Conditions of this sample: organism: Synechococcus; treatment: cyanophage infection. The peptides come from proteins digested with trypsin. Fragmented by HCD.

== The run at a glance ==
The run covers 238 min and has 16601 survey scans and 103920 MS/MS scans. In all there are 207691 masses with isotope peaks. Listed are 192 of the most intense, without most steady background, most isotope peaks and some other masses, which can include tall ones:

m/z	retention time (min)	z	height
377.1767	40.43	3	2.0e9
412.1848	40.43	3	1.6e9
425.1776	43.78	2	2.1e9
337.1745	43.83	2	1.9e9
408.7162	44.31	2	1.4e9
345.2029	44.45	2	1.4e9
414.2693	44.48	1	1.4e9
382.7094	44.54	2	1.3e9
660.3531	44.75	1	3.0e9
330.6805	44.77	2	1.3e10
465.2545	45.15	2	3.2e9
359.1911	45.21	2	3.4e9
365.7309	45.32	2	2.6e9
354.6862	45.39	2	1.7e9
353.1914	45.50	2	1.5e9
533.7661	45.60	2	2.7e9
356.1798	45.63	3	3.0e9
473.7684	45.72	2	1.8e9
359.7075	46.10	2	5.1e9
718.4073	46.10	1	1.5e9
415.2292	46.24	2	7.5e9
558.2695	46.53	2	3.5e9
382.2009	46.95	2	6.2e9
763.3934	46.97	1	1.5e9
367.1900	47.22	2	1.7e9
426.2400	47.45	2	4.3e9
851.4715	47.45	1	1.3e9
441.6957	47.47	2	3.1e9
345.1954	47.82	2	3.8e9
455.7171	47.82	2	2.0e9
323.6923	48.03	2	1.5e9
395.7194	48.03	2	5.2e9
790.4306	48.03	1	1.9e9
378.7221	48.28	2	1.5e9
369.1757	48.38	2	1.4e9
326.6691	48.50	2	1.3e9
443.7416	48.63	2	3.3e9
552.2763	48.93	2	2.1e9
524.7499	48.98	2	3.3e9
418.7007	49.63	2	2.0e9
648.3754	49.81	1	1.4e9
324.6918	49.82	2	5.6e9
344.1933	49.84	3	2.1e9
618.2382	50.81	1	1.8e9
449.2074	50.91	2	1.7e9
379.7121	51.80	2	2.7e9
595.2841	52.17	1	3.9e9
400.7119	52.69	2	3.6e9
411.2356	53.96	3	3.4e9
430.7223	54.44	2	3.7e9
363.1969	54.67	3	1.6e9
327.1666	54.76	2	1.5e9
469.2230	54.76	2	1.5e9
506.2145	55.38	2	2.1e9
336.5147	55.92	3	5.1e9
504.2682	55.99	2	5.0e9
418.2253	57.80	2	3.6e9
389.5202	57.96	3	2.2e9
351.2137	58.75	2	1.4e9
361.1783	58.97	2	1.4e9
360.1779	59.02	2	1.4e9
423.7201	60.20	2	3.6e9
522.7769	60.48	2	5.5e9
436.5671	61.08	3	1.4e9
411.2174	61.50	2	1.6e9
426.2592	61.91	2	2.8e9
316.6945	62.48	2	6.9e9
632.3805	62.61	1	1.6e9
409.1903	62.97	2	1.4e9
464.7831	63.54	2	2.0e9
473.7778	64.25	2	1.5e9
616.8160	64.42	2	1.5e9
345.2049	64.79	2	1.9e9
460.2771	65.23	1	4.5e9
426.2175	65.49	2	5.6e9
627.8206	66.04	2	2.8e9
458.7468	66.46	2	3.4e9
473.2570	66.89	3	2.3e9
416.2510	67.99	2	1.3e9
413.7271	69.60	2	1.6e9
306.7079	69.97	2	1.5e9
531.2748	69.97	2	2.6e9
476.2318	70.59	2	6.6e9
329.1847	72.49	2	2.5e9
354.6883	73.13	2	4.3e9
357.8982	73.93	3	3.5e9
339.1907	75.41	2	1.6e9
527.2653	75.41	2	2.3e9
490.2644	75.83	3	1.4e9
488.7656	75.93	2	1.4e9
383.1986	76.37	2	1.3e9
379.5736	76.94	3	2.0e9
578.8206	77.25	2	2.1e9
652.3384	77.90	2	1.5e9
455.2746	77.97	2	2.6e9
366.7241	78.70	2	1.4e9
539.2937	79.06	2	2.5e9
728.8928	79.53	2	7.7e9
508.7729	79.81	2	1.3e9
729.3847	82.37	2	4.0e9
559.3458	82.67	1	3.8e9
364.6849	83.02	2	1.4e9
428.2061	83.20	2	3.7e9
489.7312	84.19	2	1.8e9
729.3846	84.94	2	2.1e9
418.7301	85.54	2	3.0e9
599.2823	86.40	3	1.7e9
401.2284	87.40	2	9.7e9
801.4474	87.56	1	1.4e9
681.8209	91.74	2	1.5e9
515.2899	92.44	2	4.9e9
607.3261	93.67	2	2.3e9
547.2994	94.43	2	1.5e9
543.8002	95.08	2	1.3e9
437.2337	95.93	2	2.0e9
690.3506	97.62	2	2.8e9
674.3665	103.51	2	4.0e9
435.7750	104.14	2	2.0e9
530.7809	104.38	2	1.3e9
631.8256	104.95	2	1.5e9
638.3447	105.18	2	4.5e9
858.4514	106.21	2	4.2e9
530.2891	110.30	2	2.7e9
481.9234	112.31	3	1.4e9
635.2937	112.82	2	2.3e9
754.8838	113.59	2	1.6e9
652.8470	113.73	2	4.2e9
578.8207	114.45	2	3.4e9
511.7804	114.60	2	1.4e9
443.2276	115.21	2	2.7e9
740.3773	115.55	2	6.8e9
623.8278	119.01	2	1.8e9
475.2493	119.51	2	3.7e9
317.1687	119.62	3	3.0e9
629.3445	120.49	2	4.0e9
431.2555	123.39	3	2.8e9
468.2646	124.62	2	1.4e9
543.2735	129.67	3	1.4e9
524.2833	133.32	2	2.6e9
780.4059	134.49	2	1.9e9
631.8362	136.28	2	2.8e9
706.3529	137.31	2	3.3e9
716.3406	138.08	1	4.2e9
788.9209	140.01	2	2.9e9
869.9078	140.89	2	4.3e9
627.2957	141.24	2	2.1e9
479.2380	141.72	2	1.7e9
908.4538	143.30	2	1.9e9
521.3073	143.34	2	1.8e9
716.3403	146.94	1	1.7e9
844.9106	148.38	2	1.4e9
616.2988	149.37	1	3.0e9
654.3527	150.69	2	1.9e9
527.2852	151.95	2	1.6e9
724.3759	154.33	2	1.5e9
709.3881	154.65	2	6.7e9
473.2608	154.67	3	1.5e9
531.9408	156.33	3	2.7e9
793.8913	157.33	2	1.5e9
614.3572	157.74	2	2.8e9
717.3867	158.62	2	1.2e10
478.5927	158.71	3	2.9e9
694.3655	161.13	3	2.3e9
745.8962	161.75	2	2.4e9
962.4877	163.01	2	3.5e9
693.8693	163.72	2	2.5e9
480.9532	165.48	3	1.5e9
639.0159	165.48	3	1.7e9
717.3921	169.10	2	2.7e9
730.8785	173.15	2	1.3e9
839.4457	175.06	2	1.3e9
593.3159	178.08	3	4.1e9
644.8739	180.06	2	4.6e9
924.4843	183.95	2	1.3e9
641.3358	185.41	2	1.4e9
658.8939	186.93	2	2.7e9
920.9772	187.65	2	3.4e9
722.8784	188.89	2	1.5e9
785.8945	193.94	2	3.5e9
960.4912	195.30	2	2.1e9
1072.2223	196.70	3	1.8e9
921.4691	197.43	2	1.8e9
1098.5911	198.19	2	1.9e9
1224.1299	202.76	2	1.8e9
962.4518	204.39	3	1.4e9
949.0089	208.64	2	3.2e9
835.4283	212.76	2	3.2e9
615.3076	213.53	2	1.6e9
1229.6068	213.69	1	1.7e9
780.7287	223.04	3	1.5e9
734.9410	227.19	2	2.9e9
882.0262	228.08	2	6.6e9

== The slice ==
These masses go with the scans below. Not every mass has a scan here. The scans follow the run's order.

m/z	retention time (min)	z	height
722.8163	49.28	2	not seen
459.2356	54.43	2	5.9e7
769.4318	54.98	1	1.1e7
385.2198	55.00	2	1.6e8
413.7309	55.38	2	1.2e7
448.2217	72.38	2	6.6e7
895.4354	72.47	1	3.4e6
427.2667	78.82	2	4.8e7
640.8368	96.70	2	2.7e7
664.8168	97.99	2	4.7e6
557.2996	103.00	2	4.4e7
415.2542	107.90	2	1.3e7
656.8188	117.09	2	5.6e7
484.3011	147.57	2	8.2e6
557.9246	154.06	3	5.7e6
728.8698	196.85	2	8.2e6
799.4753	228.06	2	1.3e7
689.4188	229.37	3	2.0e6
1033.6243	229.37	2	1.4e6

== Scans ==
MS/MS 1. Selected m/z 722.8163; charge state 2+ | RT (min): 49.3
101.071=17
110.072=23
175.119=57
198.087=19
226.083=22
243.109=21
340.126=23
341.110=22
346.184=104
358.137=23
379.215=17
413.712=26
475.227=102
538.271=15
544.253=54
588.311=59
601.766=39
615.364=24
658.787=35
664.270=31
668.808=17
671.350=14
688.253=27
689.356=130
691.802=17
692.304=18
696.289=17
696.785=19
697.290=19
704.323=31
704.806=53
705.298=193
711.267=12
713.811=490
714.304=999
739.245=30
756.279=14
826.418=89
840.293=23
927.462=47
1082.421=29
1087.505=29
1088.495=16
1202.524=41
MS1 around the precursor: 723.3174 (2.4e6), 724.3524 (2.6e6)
First choice: QNDC[+57.0215]THTIEGNR
Match probability: 0.99
Other contenders: nothing close
Ion assignments: 175.119 [y1+]; 346.184 [y3+]; 475.227 [y4+]; 588.311 [y5+]; 689.356 [y6+]; 826.418 [y7+]; 413.712 [y7++]; 927.462 [y8+]; 1087.505 [y9+]; 544.253 [y9++]; 1202.524 [y10+]; 601.766 [y10++]; 658.787 [y11++]; 243.109 [b2+]; 358.137 [b3+]; 756.279 [b6+]; 671.350 [y6-H2O+]; 226.083 [b2-NH3+]; 340.126 [b3-H2O+]; 341.110 [b3-NH3+]; 739.245 [b6-NH3+]; 840.293 [b7-NH3+]; 1082.421 [b9-NH3+]; 101.071 [a1+]; 713.811 [prec-H2O++]; 714.304 [prec-NH3++]; 110.072 [imm(H)]

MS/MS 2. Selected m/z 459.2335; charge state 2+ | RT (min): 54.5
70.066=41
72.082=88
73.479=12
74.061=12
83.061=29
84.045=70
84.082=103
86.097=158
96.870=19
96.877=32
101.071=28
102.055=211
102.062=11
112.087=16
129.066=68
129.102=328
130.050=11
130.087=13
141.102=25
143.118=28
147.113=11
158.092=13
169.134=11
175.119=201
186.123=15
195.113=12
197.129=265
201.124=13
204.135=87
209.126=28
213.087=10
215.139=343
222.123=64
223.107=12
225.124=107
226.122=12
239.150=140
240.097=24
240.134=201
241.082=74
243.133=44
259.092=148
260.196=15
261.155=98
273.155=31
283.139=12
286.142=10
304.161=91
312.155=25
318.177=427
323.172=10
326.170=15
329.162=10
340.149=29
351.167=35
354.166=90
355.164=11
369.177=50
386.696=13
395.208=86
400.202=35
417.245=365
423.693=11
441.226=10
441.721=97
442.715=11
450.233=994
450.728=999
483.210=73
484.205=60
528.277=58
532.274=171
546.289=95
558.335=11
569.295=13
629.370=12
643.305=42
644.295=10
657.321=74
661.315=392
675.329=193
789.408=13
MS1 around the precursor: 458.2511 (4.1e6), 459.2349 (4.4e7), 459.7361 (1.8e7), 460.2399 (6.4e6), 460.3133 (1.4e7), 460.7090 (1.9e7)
First choice: none found

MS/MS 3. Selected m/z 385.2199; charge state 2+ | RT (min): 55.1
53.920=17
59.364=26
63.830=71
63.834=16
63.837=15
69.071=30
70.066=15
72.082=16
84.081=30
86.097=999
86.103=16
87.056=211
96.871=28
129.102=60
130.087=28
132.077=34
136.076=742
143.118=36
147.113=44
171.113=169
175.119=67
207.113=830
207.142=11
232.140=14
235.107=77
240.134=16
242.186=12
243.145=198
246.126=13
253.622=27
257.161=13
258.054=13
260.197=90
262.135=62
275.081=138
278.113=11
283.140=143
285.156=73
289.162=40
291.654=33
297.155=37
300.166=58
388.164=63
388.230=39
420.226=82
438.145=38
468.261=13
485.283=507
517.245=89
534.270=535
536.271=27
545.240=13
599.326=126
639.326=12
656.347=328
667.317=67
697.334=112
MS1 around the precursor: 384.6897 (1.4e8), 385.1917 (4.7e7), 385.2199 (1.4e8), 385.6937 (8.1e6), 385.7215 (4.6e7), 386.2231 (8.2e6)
First choice: IGNPVNR
Match probability: 0.99
Other contenders: nothing close
Ion assignments: 175.119 [y1+]; 289.162 [y2+]; 388.230 [y3+]; 485.283 [y4+]; 243.145 [y4++]; 599.326 [y5+]; 300.166 [y5++]; 656.347 [y6+]; 171.113 [b2+]; 285.156 [b3+]; 468.261 [y4-NH3+]; 291.654 [y5-NH3++]; 639.326 [y6-NH3+]; 143.118 [a2+]; 257.161 [a3+]; 70.066 [imm(P)]; 72.082 [imm(V)]; 86.097 [imm(L/I)]; 87.056 [imm(N)]

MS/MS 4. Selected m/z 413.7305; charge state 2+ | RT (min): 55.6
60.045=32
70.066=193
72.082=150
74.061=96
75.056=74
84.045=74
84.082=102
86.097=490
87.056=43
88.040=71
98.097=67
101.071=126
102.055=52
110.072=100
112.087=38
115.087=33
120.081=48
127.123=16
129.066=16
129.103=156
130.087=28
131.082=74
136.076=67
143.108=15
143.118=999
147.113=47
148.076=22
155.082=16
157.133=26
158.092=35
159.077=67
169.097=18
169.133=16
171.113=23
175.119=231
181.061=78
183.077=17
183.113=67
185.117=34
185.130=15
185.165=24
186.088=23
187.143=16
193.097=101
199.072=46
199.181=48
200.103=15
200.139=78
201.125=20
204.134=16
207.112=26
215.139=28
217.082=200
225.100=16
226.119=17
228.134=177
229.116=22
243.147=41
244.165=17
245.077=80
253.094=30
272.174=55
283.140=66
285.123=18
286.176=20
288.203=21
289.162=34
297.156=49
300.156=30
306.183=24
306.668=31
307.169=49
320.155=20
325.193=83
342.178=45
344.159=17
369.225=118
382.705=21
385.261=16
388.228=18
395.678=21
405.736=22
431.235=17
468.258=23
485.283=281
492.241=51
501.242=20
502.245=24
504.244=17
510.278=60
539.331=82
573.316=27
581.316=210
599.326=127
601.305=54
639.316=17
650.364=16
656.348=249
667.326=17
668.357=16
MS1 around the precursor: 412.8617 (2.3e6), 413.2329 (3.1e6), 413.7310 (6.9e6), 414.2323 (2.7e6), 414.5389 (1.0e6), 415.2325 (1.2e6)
Compared with scan 3, this peptide measures about 57.02 Da heavier. Recurring here: scan 3's y1+, y2+, y3+, y4+, y4++, y5+ and y6+. Shifted by that mass: that scan's b2+ to 228.134, b3+ to 342.178.
First choice: [+57.0215]-IGNPVNR
Match probability: 0.85
Other contenders: nothing close
Ion assignments: 175.119 [y1+]; 289.162 [y2+]; 388.228 [y3+]; 485.283 [y4+]; 243.147 [y4++]; 599.326 [y5+]; 656.348 [y6+]; 171.113 [b1+]; 228.134 [b2+]; 342.178 [b3+]; 158.092 [y1-NH3+]; 468.258 [y4-NH3+]; 639.316 [y6-NH3+]; 143.118 [a1+]; 200.139 [a2+]; 70.066 [imm(P)]; 72.082 [imm(V)]; 86.097 [imm(L/I)]; 87.056 [imm(N)]; 112.087 [imm(R-NH3)]

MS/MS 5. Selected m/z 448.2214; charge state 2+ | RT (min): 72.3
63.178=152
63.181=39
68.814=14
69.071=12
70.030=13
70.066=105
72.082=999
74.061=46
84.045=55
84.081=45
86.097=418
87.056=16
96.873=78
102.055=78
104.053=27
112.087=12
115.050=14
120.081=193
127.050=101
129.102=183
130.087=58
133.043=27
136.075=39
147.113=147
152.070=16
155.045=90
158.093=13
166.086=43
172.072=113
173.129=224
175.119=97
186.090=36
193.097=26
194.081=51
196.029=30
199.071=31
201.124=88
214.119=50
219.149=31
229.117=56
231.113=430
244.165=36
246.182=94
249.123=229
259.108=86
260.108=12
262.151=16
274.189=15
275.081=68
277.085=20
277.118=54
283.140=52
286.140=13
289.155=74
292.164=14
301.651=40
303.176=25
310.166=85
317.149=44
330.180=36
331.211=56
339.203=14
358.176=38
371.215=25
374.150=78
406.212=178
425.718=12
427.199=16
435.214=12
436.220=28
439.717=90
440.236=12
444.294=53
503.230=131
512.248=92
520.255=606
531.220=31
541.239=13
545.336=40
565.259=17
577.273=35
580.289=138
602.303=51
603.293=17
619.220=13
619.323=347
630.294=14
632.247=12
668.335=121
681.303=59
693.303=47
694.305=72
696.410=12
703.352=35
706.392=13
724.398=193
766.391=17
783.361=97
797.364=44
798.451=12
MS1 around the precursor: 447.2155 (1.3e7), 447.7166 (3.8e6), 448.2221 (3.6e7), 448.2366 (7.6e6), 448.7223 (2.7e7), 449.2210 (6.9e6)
First choice: EFVNC[+57.0215]VK
Match probability: 0.99
Other contenders: nothing close
Ion assignments: 147.113 [y1+]; 246.182 [y2+]; 406.212 [y3+]; 520.255 [y4+]; 619.323 [y5+]; 310.166 [y5++]; 766.391 [y6+]; 277.118 [b2+]; 129.102 [y1-H2O+]; 130.087 [y1-NH3+]; 503.230 [y4-NH3+]; 602.303 [y5-NH3+]; 301.651 [y5-NH3++]; 259.108 [b2-H2O+]; 358.176 [b3-H2O+]; 632.247 [b5-H2O+]; 102.055 [a1+]; 249.123 [a2+]; 214.119 [VN internal]; 260.108 [C[+57.0215]V internal]; 275.081 [NC[+57.0215] internal]; 374.150 [VNC[+57.0215] internal]; 72.082 [imm(V)]; 84.045 [imm(E-H2O)]; 84.081 [imm(K-NH3)]; 87.056 [imm(N)]; 120.081 [imm(F)]; 133.043 [imm(C(cam))]

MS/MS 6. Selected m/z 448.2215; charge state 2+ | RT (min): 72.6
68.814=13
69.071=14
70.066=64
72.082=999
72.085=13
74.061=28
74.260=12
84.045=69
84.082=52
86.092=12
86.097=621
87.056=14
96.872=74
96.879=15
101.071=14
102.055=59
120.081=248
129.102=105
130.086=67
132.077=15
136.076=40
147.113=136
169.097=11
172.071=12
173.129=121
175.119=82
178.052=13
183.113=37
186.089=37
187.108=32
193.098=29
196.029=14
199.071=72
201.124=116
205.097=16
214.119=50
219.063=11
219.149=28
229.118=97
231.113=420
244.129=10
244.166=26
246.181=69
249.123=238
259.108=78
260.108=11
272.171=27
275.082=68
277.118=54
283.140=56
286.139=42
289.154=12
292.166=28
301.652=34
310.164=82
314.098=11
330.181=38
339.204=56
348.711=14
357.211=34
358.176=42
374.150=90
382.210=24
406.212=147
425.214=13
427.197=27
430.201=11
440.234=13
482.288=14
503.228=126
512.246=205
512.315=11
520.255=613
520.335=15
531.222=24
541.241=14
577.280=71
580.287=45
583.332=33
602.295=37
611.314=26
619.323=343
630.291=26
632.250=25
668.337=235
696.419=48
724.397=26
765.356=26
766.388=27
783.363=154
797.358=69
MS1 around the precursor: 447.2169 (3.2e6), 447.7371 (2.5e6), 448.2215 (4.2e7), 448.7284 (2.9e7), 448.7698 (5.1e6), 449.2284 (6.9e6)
The same precursor as scan 5 and at about the same time. Shared peaks include that scan's b2+, y1+, y2+, y3+, y4+, y5+, y5++ and y6+.
First choice: EFVNC[+57.0215]VK
Match probability: 0.99
Other contenders: nothing close
Ion assignments: 147.113 [y1+]; 246.181 [y2+]; 406.212 [y3+]; 520.255 [y4+]; 619.323 [y5+]; 310.164 [y5++]; 766.388 [y6+]; 277.118 [b2+]; 129.102 [y1-H2O+]; 130.086 [y1-NH3+]; 503.228 [y4-NH3+]; 602.295 [y5-NH3+]; 301.652 [y5-NH3++]; 259.108 [b2-H2O+]; 358.176 [b3-H2O+]; 632.250 [b5-H2O+]; 102.055 [a1+]; 249.123 [a2+]; 214.119 [VN internal]; 260.108 [C[+57.0215]V internal]; 275.082 [NC[+57.0215] internal]; 374.150 [VNC[+57.0215] internal]; 72.082 [imm(V)]; 84.045 [imm(E-H2O)]; 84.082 [imm(K-NH3)]; 87.056 [imm(N)]; 120.081 [imm(F)]

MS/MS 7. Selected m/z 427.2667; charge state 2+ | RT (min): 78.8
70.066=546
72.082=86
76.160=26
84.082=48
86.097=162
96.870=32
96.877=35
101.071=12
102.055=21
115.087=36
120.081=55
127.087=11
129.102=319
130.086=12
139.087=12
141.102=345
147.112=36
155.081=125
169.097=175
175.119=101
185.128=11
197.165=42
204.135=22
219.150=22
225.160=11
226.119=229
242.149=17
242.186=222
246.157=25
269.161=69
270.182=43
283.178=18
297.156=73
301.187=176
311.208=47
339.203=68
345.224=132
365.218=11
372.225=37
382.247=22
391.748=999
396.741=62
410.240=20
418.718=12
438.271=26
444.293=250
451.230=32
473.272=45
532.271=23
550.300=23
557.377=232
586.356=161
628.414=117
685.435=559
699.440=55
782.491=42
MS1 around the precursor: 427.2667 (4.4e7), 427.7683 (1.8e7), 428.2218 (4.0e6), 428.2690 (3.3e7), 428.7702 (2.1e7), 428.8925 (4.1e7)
First choice: APGALVVAR
Match probability: 0.99
Other contenders: nothing close
Ion assignments: 175.119 [y1+]; 246.157 [y2+]; 345.224 [y3+]; 444.293 [y4+]; 557.377 [y5+]; 628.414 [y6+]; 685.435 [y7+]; 782.491 [y8+]; 391.748 [y8++]; 169.097 [b2+]; 226.119 [b3+]; 297.156 [b4+]; 410.240 [b5+]; 141.102 [a2+]; 269.161 [a4+]; 382.247 [a5+]; 127.087 [PG-CO internal]; 155.081 [PG internal]; 185.128 [AL internal]; 242.149 [GAL internal]; 270.182 [VVA internal]; 339.203 [PGAL internal]; 438.271 [PGALV internal]; 70.066 [imm(P)]; 72.082 [imm(V)]; 86.097 [imm(L/I)]

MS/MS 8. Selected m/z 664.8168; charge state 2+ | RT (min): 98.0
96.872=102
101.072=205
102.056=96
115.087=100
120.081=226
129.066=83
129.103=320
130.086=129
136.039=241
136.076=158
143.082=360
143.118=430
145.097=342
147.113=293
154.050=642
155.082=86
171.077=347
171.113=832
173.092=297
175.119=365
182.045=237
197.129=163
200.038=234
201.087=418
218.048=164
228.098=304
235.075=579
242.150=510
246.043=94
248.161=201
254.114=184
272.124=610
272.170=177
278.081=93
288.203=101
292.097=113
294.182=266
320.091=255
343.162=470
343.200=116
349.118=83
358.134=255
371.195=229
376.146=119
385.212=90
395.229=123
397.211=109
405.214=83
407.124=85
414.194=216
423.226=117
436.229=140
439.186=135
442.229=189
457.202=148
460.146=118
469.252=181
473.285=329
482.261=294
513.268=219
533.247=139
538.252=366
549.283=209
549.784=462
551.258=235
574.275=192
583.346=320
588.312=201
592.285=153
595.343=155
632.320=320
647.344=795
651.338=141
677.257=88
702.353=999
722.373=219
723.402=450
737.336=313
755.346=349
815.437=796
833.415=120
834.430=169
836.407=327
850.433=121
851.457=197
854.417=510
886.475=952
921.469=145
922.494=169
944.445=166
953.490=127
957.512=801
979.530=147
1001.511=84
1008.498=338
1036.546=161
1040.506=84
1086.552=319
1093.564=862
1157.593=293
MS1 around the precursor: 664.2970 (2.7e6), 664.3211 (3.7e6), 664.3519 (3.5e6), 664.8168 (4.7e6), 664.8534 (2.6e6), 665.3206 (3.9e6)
First choice: SM[+15.9949]GGGAQGALSFTK selected as M+1
Match probability: 0.90
Other contenders: nothing close
Ion assignments: 147.113 [y1+]; 248.161 [y2+]; 395.229 [y3+]; 482.261 [y4+]; 595.343 [y5+]; 723.402 [y7+]; 851.457 [y8+]; 922.494 [y9+]; 979.530 [y10+]; 1036.546 [y11+]; 1093.564 [y12+]; 235.075 [b2+]; 292.097 [b3+]; 349.118 [b4+]; 129.103 [y1-H2O+]; 130.086 [y1-NH3+]; 834.430 [y8-NH3+]; 171.077 [b2-CH4SO+]; 228.098 [b3-CH4SO+]; 632.320 [prec-CH4SO++]; 101.072 [imm(Q)]; 120.081 [imm(F)]

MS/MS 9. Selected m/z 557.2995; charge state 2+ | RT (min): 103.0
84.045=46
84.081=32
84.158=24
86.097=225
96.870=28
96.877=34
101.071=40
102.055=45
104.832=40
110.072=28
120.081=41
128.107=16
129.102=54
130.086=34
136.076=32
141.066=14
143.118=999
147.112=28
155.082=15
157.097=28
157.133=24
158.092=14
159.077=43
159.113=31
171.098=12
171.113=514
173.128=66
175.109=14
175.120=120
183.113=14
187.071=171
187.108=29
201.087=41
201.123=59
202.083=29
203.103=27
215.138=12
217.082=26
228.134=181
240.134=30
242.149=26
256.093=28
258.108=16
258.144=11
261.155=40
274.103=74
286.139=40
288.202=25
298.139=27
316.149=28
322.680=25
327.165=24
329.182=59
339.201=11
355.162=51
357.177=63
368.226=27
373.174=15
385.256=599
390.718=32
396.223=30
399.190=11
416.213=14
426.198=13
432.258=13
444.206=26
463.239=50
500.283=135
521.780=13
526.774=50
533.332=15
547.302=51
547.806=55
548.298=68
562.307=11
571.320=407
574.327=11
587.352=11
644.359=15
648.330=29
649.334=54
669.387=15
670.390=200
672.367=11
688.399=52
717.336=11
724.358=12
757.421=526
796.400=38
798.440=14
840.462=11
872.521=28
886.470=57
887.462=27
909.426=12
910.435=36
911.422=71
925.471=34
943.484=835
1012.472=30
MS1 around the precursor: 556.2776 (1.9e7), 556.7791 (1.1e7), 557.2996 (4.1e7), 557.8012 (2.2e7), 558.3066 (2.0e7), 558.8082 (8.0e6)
First choice: AVGESVADPLR
Match probability: 0.99
Other contenders: nothing close
Ion assignments: 175.120 [y1+]; 288.202 [y2+]; 385.256 [y3+]; 500.283 [y4+]; 571.320 [y5+]; 670.390 [y6+]; 757.421 [y7+]; 886.470 [y8+]; 943.484 [y9+]; 521.780 [y10++]; 171.113 [b2+]; 228.134 [b3+]; 357.177 [b4+]; 444.206 [b5+]; 158.092 [y1-NH3+]; 368.226 [y3-NH3+]; 925.471 [y9-H2O+]; 463.239 [y9-H2O++]; 426.198 [b5-H2O+]; 143.118 [a2+]; 329.182 [a4+]; 416.213 [a5+]; 548.298 [prec-H2O++]; 129.102 [VG-CO internal]; 157.097 [VG internal]; 159.077 [GE-CO internal]; 159.113 [SV-CO internal]; 187.071 [GE internal]; 187.108 [SV internal]; 217.082 [ES internal]; 240.134 [SVA-H2O internal]; 256.093 [GES-H2O internal]; 258.144 [SVA internal]; 274.103 [GES internal]; 286.139 [VGE internal]; 298.139 [ESV-H2O internal]; 316.149 [ESV internal]; 373.174 [VGES internal]; 84.045 [imm(E-H2O)]; 86.097 [imm(L/I)]; 102.055 [imm(E)]

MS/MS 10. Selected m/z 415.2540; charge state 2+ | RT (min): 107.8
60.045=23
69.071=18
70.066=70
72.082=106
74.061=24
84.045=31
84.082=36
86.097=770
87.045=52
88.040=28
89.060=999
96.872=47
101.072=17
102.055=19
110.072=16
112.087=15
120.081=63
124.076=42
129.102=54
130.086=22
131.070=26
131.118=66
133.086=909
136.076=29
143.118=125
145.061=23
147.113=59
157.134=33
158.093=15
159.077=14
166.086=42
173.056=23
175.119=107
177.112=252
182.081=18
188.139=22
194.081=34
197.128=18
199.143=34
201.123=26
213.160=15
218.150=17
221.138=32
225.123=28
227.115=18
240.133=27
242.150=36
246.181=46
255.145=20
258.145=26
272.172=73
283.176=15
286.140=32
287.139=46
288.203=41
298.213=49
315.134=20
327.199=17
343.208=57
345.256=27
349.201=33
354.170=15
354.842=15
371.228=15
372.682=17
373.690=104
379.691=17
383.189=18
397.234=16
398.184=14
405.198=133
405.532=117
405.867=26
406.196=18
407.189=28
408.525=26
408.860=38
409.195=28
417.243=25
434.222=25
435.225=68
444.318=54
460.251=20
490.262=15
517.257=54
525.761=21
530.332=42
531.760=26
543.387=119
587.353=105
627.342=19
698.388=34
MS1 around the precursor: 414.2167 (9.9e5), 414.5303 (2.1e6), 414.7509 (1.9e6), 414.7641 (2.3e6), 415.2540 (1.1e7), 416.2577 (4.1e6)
First choice: LQGLELR selected as M+1
Match probability: 0.75
Other contenders: nothing close
Ion assignments: 175.119 [y1+]; 288.203 [y2+]; 417.243 [y3+]; 530.332 [y4+]; 587.353 [y5+]; 242.150 [b2+]; 158.093 [y1-NH3+]; 698.388 [y6-NH3+]; 349.201 [y6-H2O++]; 225.123 [b2-NH3+]; 84.045 [imm(E-H2O)]; 86.097 [imm(L/I)]; 101.072 [imm(Q)]; 102.055 [imm(E)]; 112.087 [imm(R-NH3)]

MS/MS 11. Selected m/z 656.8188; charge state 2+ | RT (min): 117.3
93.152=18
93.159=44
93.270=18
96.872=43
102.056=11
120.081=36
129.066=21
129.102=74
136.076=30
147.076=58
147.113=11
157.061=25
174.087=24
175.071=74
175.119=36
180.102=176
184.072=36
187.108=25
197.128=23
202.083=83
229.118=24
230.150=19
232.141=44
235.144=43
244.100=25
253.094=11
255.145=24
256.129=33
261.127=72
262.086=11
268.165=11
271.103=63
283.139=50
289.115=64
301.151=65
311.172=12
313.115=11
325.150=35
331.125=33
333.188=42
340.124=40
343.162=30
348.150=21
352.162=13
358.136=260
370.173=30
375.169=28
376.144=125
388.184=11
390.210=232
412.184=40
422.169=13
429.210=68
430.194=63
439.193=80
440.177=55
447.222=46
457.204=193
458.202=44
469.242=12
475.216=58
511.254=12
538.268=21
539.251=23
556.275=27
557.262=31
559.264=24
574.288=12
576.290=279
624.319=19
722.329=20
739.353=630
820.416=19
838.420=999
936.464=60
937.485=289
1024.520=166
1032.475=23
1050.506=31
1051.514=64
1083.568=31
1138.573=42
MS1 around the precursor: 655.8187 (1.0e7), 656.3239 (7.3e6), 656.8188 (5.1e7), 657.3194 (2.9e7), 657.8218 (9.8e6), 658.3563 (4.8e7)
First choice: SSNSVVYWGTGR
Match probability: 0.99
Other contenders: nothing close
Ion assignments: 175.119 [y1+]; 232.141 [y2+]; 333.188 [y3+]; 390.210 [y4+]; 576.290 [y5+]; 739.353 [y6+]; 838.420 [y7+]; 937.485 [y8+]; 469.242 [y8++]; 1024.520 [y9+]; 1138.573 [y10+]; 175.071 [b2+]; 289.115 [b3+]; 376.144 [b4+]; 475.216 [b5+]; 574.288 [b6+]; 559.264 [y5-NH3+]; 722.329 [y6-NH3+]; 820.416 [y7-H2O+]; 157.061 [b2-H2O+]; 271.103 [b3-H2O+]; 358.136 [b4-H2O+]; 457.204 [b5-H2O+]; 556.275 [b6-H2O+]; 557.262 [b6-NH3+]; 147.076 [a2+]; 348.150 [a4+]; 447.222 [a5+]; 174.087 [SN-CO internal]; 184.072 [SN-H2O internal]; 187.108 [SV internal]; 202.083 [SN internal]; 283.139 [NSV-H2O internal]; 301.151 [NSV internal]; 388.184 [SNSV internal]; 136.076 [imm(Y)]

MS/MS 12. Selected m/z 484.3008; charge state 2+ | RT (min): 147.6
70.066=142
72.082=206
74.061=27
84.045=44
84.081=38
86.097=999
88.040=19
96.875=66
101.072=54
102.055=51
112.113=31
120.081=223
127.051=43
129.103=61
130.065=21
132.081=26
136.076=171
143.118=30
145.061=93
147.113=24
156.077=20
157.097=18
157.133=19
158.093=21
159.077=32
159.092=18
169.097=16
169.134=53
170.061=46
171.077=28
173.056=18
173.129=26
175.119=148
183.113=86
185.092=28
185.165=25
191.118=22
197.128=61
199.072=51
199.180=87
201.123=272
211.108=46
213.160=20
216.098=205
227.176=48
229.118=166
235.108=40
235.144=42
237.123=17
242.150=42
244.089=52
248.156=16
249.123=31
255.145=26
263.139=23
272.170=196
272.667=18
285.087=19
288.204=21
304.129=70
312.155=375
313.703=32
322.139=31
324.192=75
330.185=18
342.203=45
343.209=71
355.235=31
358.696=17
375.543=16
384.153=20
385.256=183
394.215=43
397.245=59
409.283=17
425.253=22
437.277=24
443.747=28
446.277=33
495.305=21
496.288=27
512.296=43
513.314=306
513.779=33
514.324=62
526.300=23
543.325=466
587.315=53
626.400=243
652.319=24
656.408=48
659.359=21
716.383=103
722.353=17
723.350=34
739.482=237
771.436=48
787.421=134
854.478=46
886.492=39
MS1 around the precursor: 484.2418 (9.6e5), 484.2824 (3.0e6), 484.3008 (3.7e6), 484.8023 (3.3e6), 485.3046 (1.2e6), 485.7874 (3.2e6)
First choice: EVLLQLPR
Match probability: 0.99
Other contenders: nothing close
Ion assignments: 175.119 [y1+]; 272.170 [y2+]; 385.256 [y3+]; 513.314 [y4+]; 626.400 [y5+]; 313.703 [y5++]; 739.482 [y6+]; 229.118 [b2+]; 342.203 [b3+]; 158.093 [y1-NH3+]; 255.145 [y2-NH3+]; 495.305 [y4-H2O+]; 496.288 [y4-NH3+]; 211.108 [b2-H2O+]; 324.192 [b3-H2O+]; 437.277 [b4-H2O+]; 102.055 [a1+]; 201.123 [a2+]; 185.165 [VL-CO internal]; 199.180 [LL-CO internal]; 213.160 [VL internal]; 227.176 [LL internal]; 242.150 [LQ internal]; 355.235 [LLQ internal]; 70.066 [imm(P)]; 72.082 [imm(V)]; 84.045 [imm(E-H2O)]; 86.097 [imm(L/I)]; 101.072 [imm(Q)]

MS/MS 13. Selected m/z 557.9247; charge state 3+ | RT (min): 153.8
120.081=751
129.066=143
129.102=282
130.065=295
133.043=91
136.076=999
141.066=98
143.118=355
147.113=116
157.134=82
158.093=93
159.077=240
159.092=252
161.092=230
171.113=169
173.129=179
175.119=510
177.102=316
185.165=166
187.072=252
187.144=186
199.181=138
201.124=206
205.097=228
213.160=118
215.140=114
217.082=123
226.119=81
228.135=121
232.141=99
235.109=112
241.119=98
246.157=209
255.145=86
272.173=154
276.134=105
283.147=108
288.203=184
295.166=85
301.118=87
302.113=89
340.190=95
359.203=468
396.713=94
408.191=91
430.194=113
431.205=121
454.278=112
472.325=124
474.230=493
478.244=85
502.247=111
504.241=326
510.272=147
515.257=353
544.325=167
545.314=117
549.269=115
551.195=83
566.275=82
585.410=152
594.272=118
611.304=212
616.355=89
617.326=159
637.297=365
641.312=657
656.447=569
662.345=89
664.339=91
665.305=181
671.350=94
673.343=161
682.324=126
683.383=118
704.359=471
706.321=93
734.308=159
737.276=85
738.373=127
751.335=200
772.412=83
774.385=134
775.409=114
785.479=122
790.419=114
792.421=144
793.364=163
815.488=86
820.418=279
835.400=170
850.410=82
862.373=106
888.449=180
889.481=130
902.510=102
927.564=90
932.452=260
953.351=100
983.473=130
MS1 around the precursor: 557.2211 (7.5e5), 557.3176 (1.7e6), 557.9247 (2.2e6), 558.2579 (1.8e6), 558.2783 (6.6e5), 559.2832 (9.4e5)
First choice: YPFWAQQNYDSPR
Match probability: 0.99
Other contenders: nothing close
Ion assignments: 175.119 [y1+]; 272.173 [y2+]; 359.203 [y3+]; 474.230 [y4+]; 637.297 [y5+]; 751.335 [y6+]; 706.321 [y11++]; 408.191 [b3+]; 594.272 [b4+]; 665.305 [b5+]; 793.364 [b6+]; 158.093 [y1-NH3+]; 255.145 [y2-NH3+]; 734.308 [y6-NH3+]; 862.373 [y7-NH3+]; 566.275 [a4+]; 431.205 [PFW internal]; 502.247 [PFWA internal]; 120.081 [imm(F)]; 136.076 [imm(Y)]; 159.092 [imm(W)]

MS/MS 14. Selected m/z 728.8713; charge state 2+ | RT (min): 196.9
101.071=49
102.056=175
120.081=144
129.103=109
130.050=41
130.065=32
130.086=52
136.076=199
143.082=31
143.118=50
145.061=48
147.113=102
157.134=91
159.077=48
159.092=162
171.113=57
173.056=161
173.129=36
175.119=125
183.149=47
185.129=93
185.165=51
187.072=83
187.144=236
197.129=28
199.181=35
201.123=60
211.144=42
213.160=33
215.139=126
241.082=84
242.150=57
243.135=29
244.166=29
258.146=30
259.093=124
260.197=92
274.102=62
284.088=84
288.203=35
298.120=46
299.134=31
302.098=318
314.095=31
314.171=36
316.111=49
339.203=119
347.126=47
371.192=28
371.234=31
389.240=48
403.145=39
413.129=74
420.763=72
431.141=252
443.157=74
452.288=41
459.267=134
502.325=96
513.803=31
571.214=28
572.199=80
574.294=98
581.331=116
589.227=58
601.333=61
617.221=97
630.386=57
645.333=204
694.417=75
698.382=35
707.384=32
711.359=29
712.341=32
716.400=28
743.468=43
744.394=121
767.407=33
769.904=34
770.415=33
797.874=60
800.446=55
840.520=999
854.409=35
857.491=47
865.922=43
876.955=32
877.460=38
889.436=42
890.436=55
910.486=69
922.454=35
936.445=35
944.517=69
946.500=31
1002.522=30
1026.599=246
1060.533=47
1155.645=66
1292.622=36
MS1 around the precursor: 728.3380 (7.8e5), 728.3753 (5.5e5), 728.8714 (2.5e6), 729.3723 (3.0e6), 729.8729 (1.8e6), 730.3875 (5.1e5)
First choice: DGEEWPLQLELK
Match probability: 0.99
Other contenders: nothing close
Ion assignments: 147.113 [y1+]; 260.197 [y2+]; 389.240 [y3+]; 502.325 [y4+]; 630.386 [y5+]; 743.468 [y6+]; 840.520 [y7+]; 420.763 [y7++]; 1026.599 [y8+]; 513.803 [y8++]; 1155.645 [y9+]; 173.056 [b2+]; 302.098 [b3+]; 431.141 [b4+]; 617.221 [b5+]; 129.103 [y1-H2O+]; 130.086 [y1-NH3+]; 371.234 [y3-H2O+]; 284.088 [b3-H2O+]; 413.129 [b4-H2O+]; 1292.622 [b11-H2O+]; 145.061 [a2+]; 274.102 [a3+]; 403.145 [a4+]; 589.227 [a5+]; 339.203 [PLQ internal]; 371.192 [QLE internal]; 452.288 [PLQL internal]; 581.331 [PLQLE internal]; 694.417 [PLQLEL internal]; 101.071 [imm(Q)]; 102.056 [imm(E)]; 159.092 [imm(W)]

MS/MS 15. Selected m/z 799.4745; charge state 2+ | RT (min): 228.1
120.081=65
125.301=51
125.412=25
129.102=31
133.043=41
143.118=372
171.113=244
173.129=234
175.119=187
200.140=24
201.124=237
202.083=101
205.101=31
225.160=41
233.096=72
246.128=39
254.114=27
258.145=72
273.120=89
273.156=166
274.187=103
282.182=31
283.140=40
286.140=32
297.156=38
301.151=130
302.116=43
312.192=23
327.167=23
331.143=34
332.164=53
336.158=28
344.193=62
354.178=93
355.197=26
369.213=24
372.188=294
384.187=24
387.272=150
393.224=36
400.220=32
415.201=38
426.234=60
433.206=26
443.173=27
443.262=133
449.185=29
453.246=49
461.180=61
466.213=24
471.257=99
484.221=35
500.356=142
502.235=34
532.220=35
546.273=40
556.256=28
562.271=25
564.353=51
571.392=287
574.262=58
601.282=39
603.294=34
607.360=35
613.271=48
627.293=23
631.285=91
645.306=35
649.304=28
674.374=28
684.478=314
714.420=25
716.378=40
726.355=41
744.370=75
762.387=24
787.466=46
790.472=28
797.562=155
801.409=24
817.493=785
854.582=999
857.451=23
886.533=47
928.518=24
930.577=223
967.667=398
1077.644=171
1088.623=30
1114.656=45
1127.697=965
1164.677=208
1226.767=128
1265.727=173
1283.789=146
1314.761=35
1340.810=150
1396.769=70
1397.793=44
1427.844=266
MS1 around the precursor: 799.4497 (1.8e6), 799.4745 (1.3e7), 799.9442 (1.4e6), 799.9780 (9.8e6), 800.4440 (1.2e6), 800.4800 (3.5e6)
First choice: AVSGGVC[+57.0215]LGLLALLVR
Match probability: 0.99
Other contenders: nothing close
Ion assignments: 175.119 [y1+]; 274.187 [y2+]; 387.272 [y3+]; 500.356 [y4+]; 571.392 [y5+]; 684.478 [y6+]; 797.562 [y7+]; 854.582 [y8+]; 967.667 [y9+]; 1127.697 [y10+]; 564.353 [y10++]; 1226.767 [y11+]; 1283.789 [y12+]; 1340.810 [y13+]; 1427.844 [y14+]; 714.420 [y14++]; 171.113 [b2+]; 258.145 [b3+]; 372.188 [b5+]; 471.257 [b6+]; 631.285 [b7+]; 744.370 [b8+]; 297.156 [b4-H2O+]; 354.178 [b5-H2O+]; 453.246 [b6-H2O+]; 613.271 [b7-H2O+]; 726.355 [b8-H2O+]; 143.118 [a2+]; 344.193 [a5+]; 443.262 [a6+]; 603.294 [a7+]; 716.378 [a8+]; 790.472 [prec-H2O++]; 202.083 [SGG internal]; 301.151 [VSGG internal]; 331.143 [C[+57.0215]LG internal]; 133.043 [imm(C(cam))]

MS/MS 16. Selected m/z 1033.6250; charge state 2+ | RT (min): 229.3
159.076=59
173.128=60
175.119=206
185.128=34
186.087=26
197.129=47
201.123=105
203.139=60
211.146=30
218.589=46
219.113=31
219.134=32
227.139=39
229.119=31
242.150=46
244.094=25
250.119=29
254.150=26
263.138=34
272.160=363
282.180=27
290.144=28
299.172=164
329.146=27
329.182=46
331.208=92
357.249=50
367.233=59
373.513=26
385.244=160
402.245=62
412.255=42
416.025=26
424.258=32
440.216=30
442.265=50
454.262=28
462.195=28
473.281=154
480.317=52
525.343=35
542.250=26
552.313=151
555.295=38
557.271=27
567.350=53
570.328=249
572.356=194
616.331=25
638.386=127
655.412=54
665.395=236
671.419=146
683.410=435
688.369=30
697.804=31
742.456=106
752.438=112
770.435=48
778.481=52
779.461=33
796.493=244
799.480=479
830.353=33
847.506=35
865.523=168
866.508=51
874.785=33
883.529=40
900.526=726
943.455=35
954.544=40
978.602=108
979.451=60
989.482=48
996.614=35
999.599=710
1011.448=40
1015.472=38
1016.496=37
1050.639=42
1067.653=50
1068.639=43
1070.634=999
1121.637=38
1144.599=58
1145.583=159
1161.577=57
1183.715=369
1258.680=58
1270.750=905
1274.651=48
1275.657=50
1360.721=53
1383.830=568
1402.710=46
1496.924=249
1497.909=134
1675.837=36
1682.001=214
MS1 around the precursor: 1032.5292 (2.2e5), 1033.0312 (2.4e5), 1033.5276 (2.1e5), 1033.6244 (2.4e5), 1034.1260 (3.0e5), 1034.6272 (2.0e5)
First choice: SALIGQLLSLAVTGAVVAAGVR
Match probability: 0.99
Other contenders: nothing close
Ion assignments: 175.119 [y1+]; 331.208 [y3+]; 402.245 [y4+]; 473.281 [y5+]; 572.356 [y6+]; 671.419 [y7+]; 742.456 [y8+]; 799.480 [y9+]; 900.526 [y10+]; 999.599 [y11+]; 1070.634 [y12+]; 1183.715 [y13+]; 1270.750 [y14+]; 1383.830 [y15+]; 1496.924 [y16+]; 1682.001 [y18+]; 159.076 [b2+]; 272.160 [b3+]; 385.244 [b4+]; 442.265 [b5+]; 570.328 [b6+]; 683.410 [b7+]; 796.493 [b8+]; 883.529 [b9+]; 996.614 [b10+]; 1067.653 [b11+]; 254.150 [b3-H2O+]; 367.233 [b4-H2O+]; 424.258 [b5-H2O+]; 552.313 [b6-H2O+]; 665.395 [b7-H2O+]; 778.481 [b8-H2O+]; 779.461 [b8-NH3+]; 865.523 [b9-H2O+]; 866.508 [b9-NH3+]; 978.602 [b10-H2O+]; 357.249 [a4+]; 655.412 [a7+]; 173.128 [LS-CO internal]; 185.128 [AL internal]; 186.087 [GQ internal]; 201.123 [LS internal]; 242.150 [QL internal]; 299.172 [IGQ internal]; 329.182 [AVTG internal]; 412.255 [LIGQ internal]

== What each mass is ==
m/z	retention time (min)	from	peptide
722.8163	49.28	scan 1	QNDC[+57.0215]THTIEGNR
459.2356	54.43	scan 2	no label
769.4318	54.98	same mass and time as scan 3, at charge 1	IGNPVNR
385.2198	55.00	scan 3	IGNPVNR
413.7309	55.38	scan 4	[+57.0215]-IGNPVNR
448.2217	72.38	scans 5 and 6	EFVNC[+57.0215]VK
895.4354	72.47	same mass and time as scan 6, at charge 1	EFVNC[+57.0215]VK
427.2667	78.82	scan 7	APGALVVAR
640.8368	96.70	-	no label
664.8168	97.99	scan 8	SM[+15.9949]GGGAQGALSFTK selected as M+1
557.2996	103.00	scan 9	AVGESVADPLR
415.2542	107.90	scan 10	LQGLELR selected as M+1 (uncertain)
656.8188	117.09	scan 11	SSNSVVYWGTGR
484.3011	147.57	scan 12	EVLLQLPR
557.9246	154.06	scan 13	YPFWAQQNYDSPR
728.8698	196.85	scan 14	DGEEWPLQLELK
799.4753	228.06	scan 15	AVSGGVC[+57.0215]LGLLALLVR
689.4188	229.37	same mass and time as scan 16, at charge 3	SALIGQLLSLAVTGAVVAAGVR
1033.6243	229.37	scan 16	SALIGQLLSLAVTGAVVAAGVR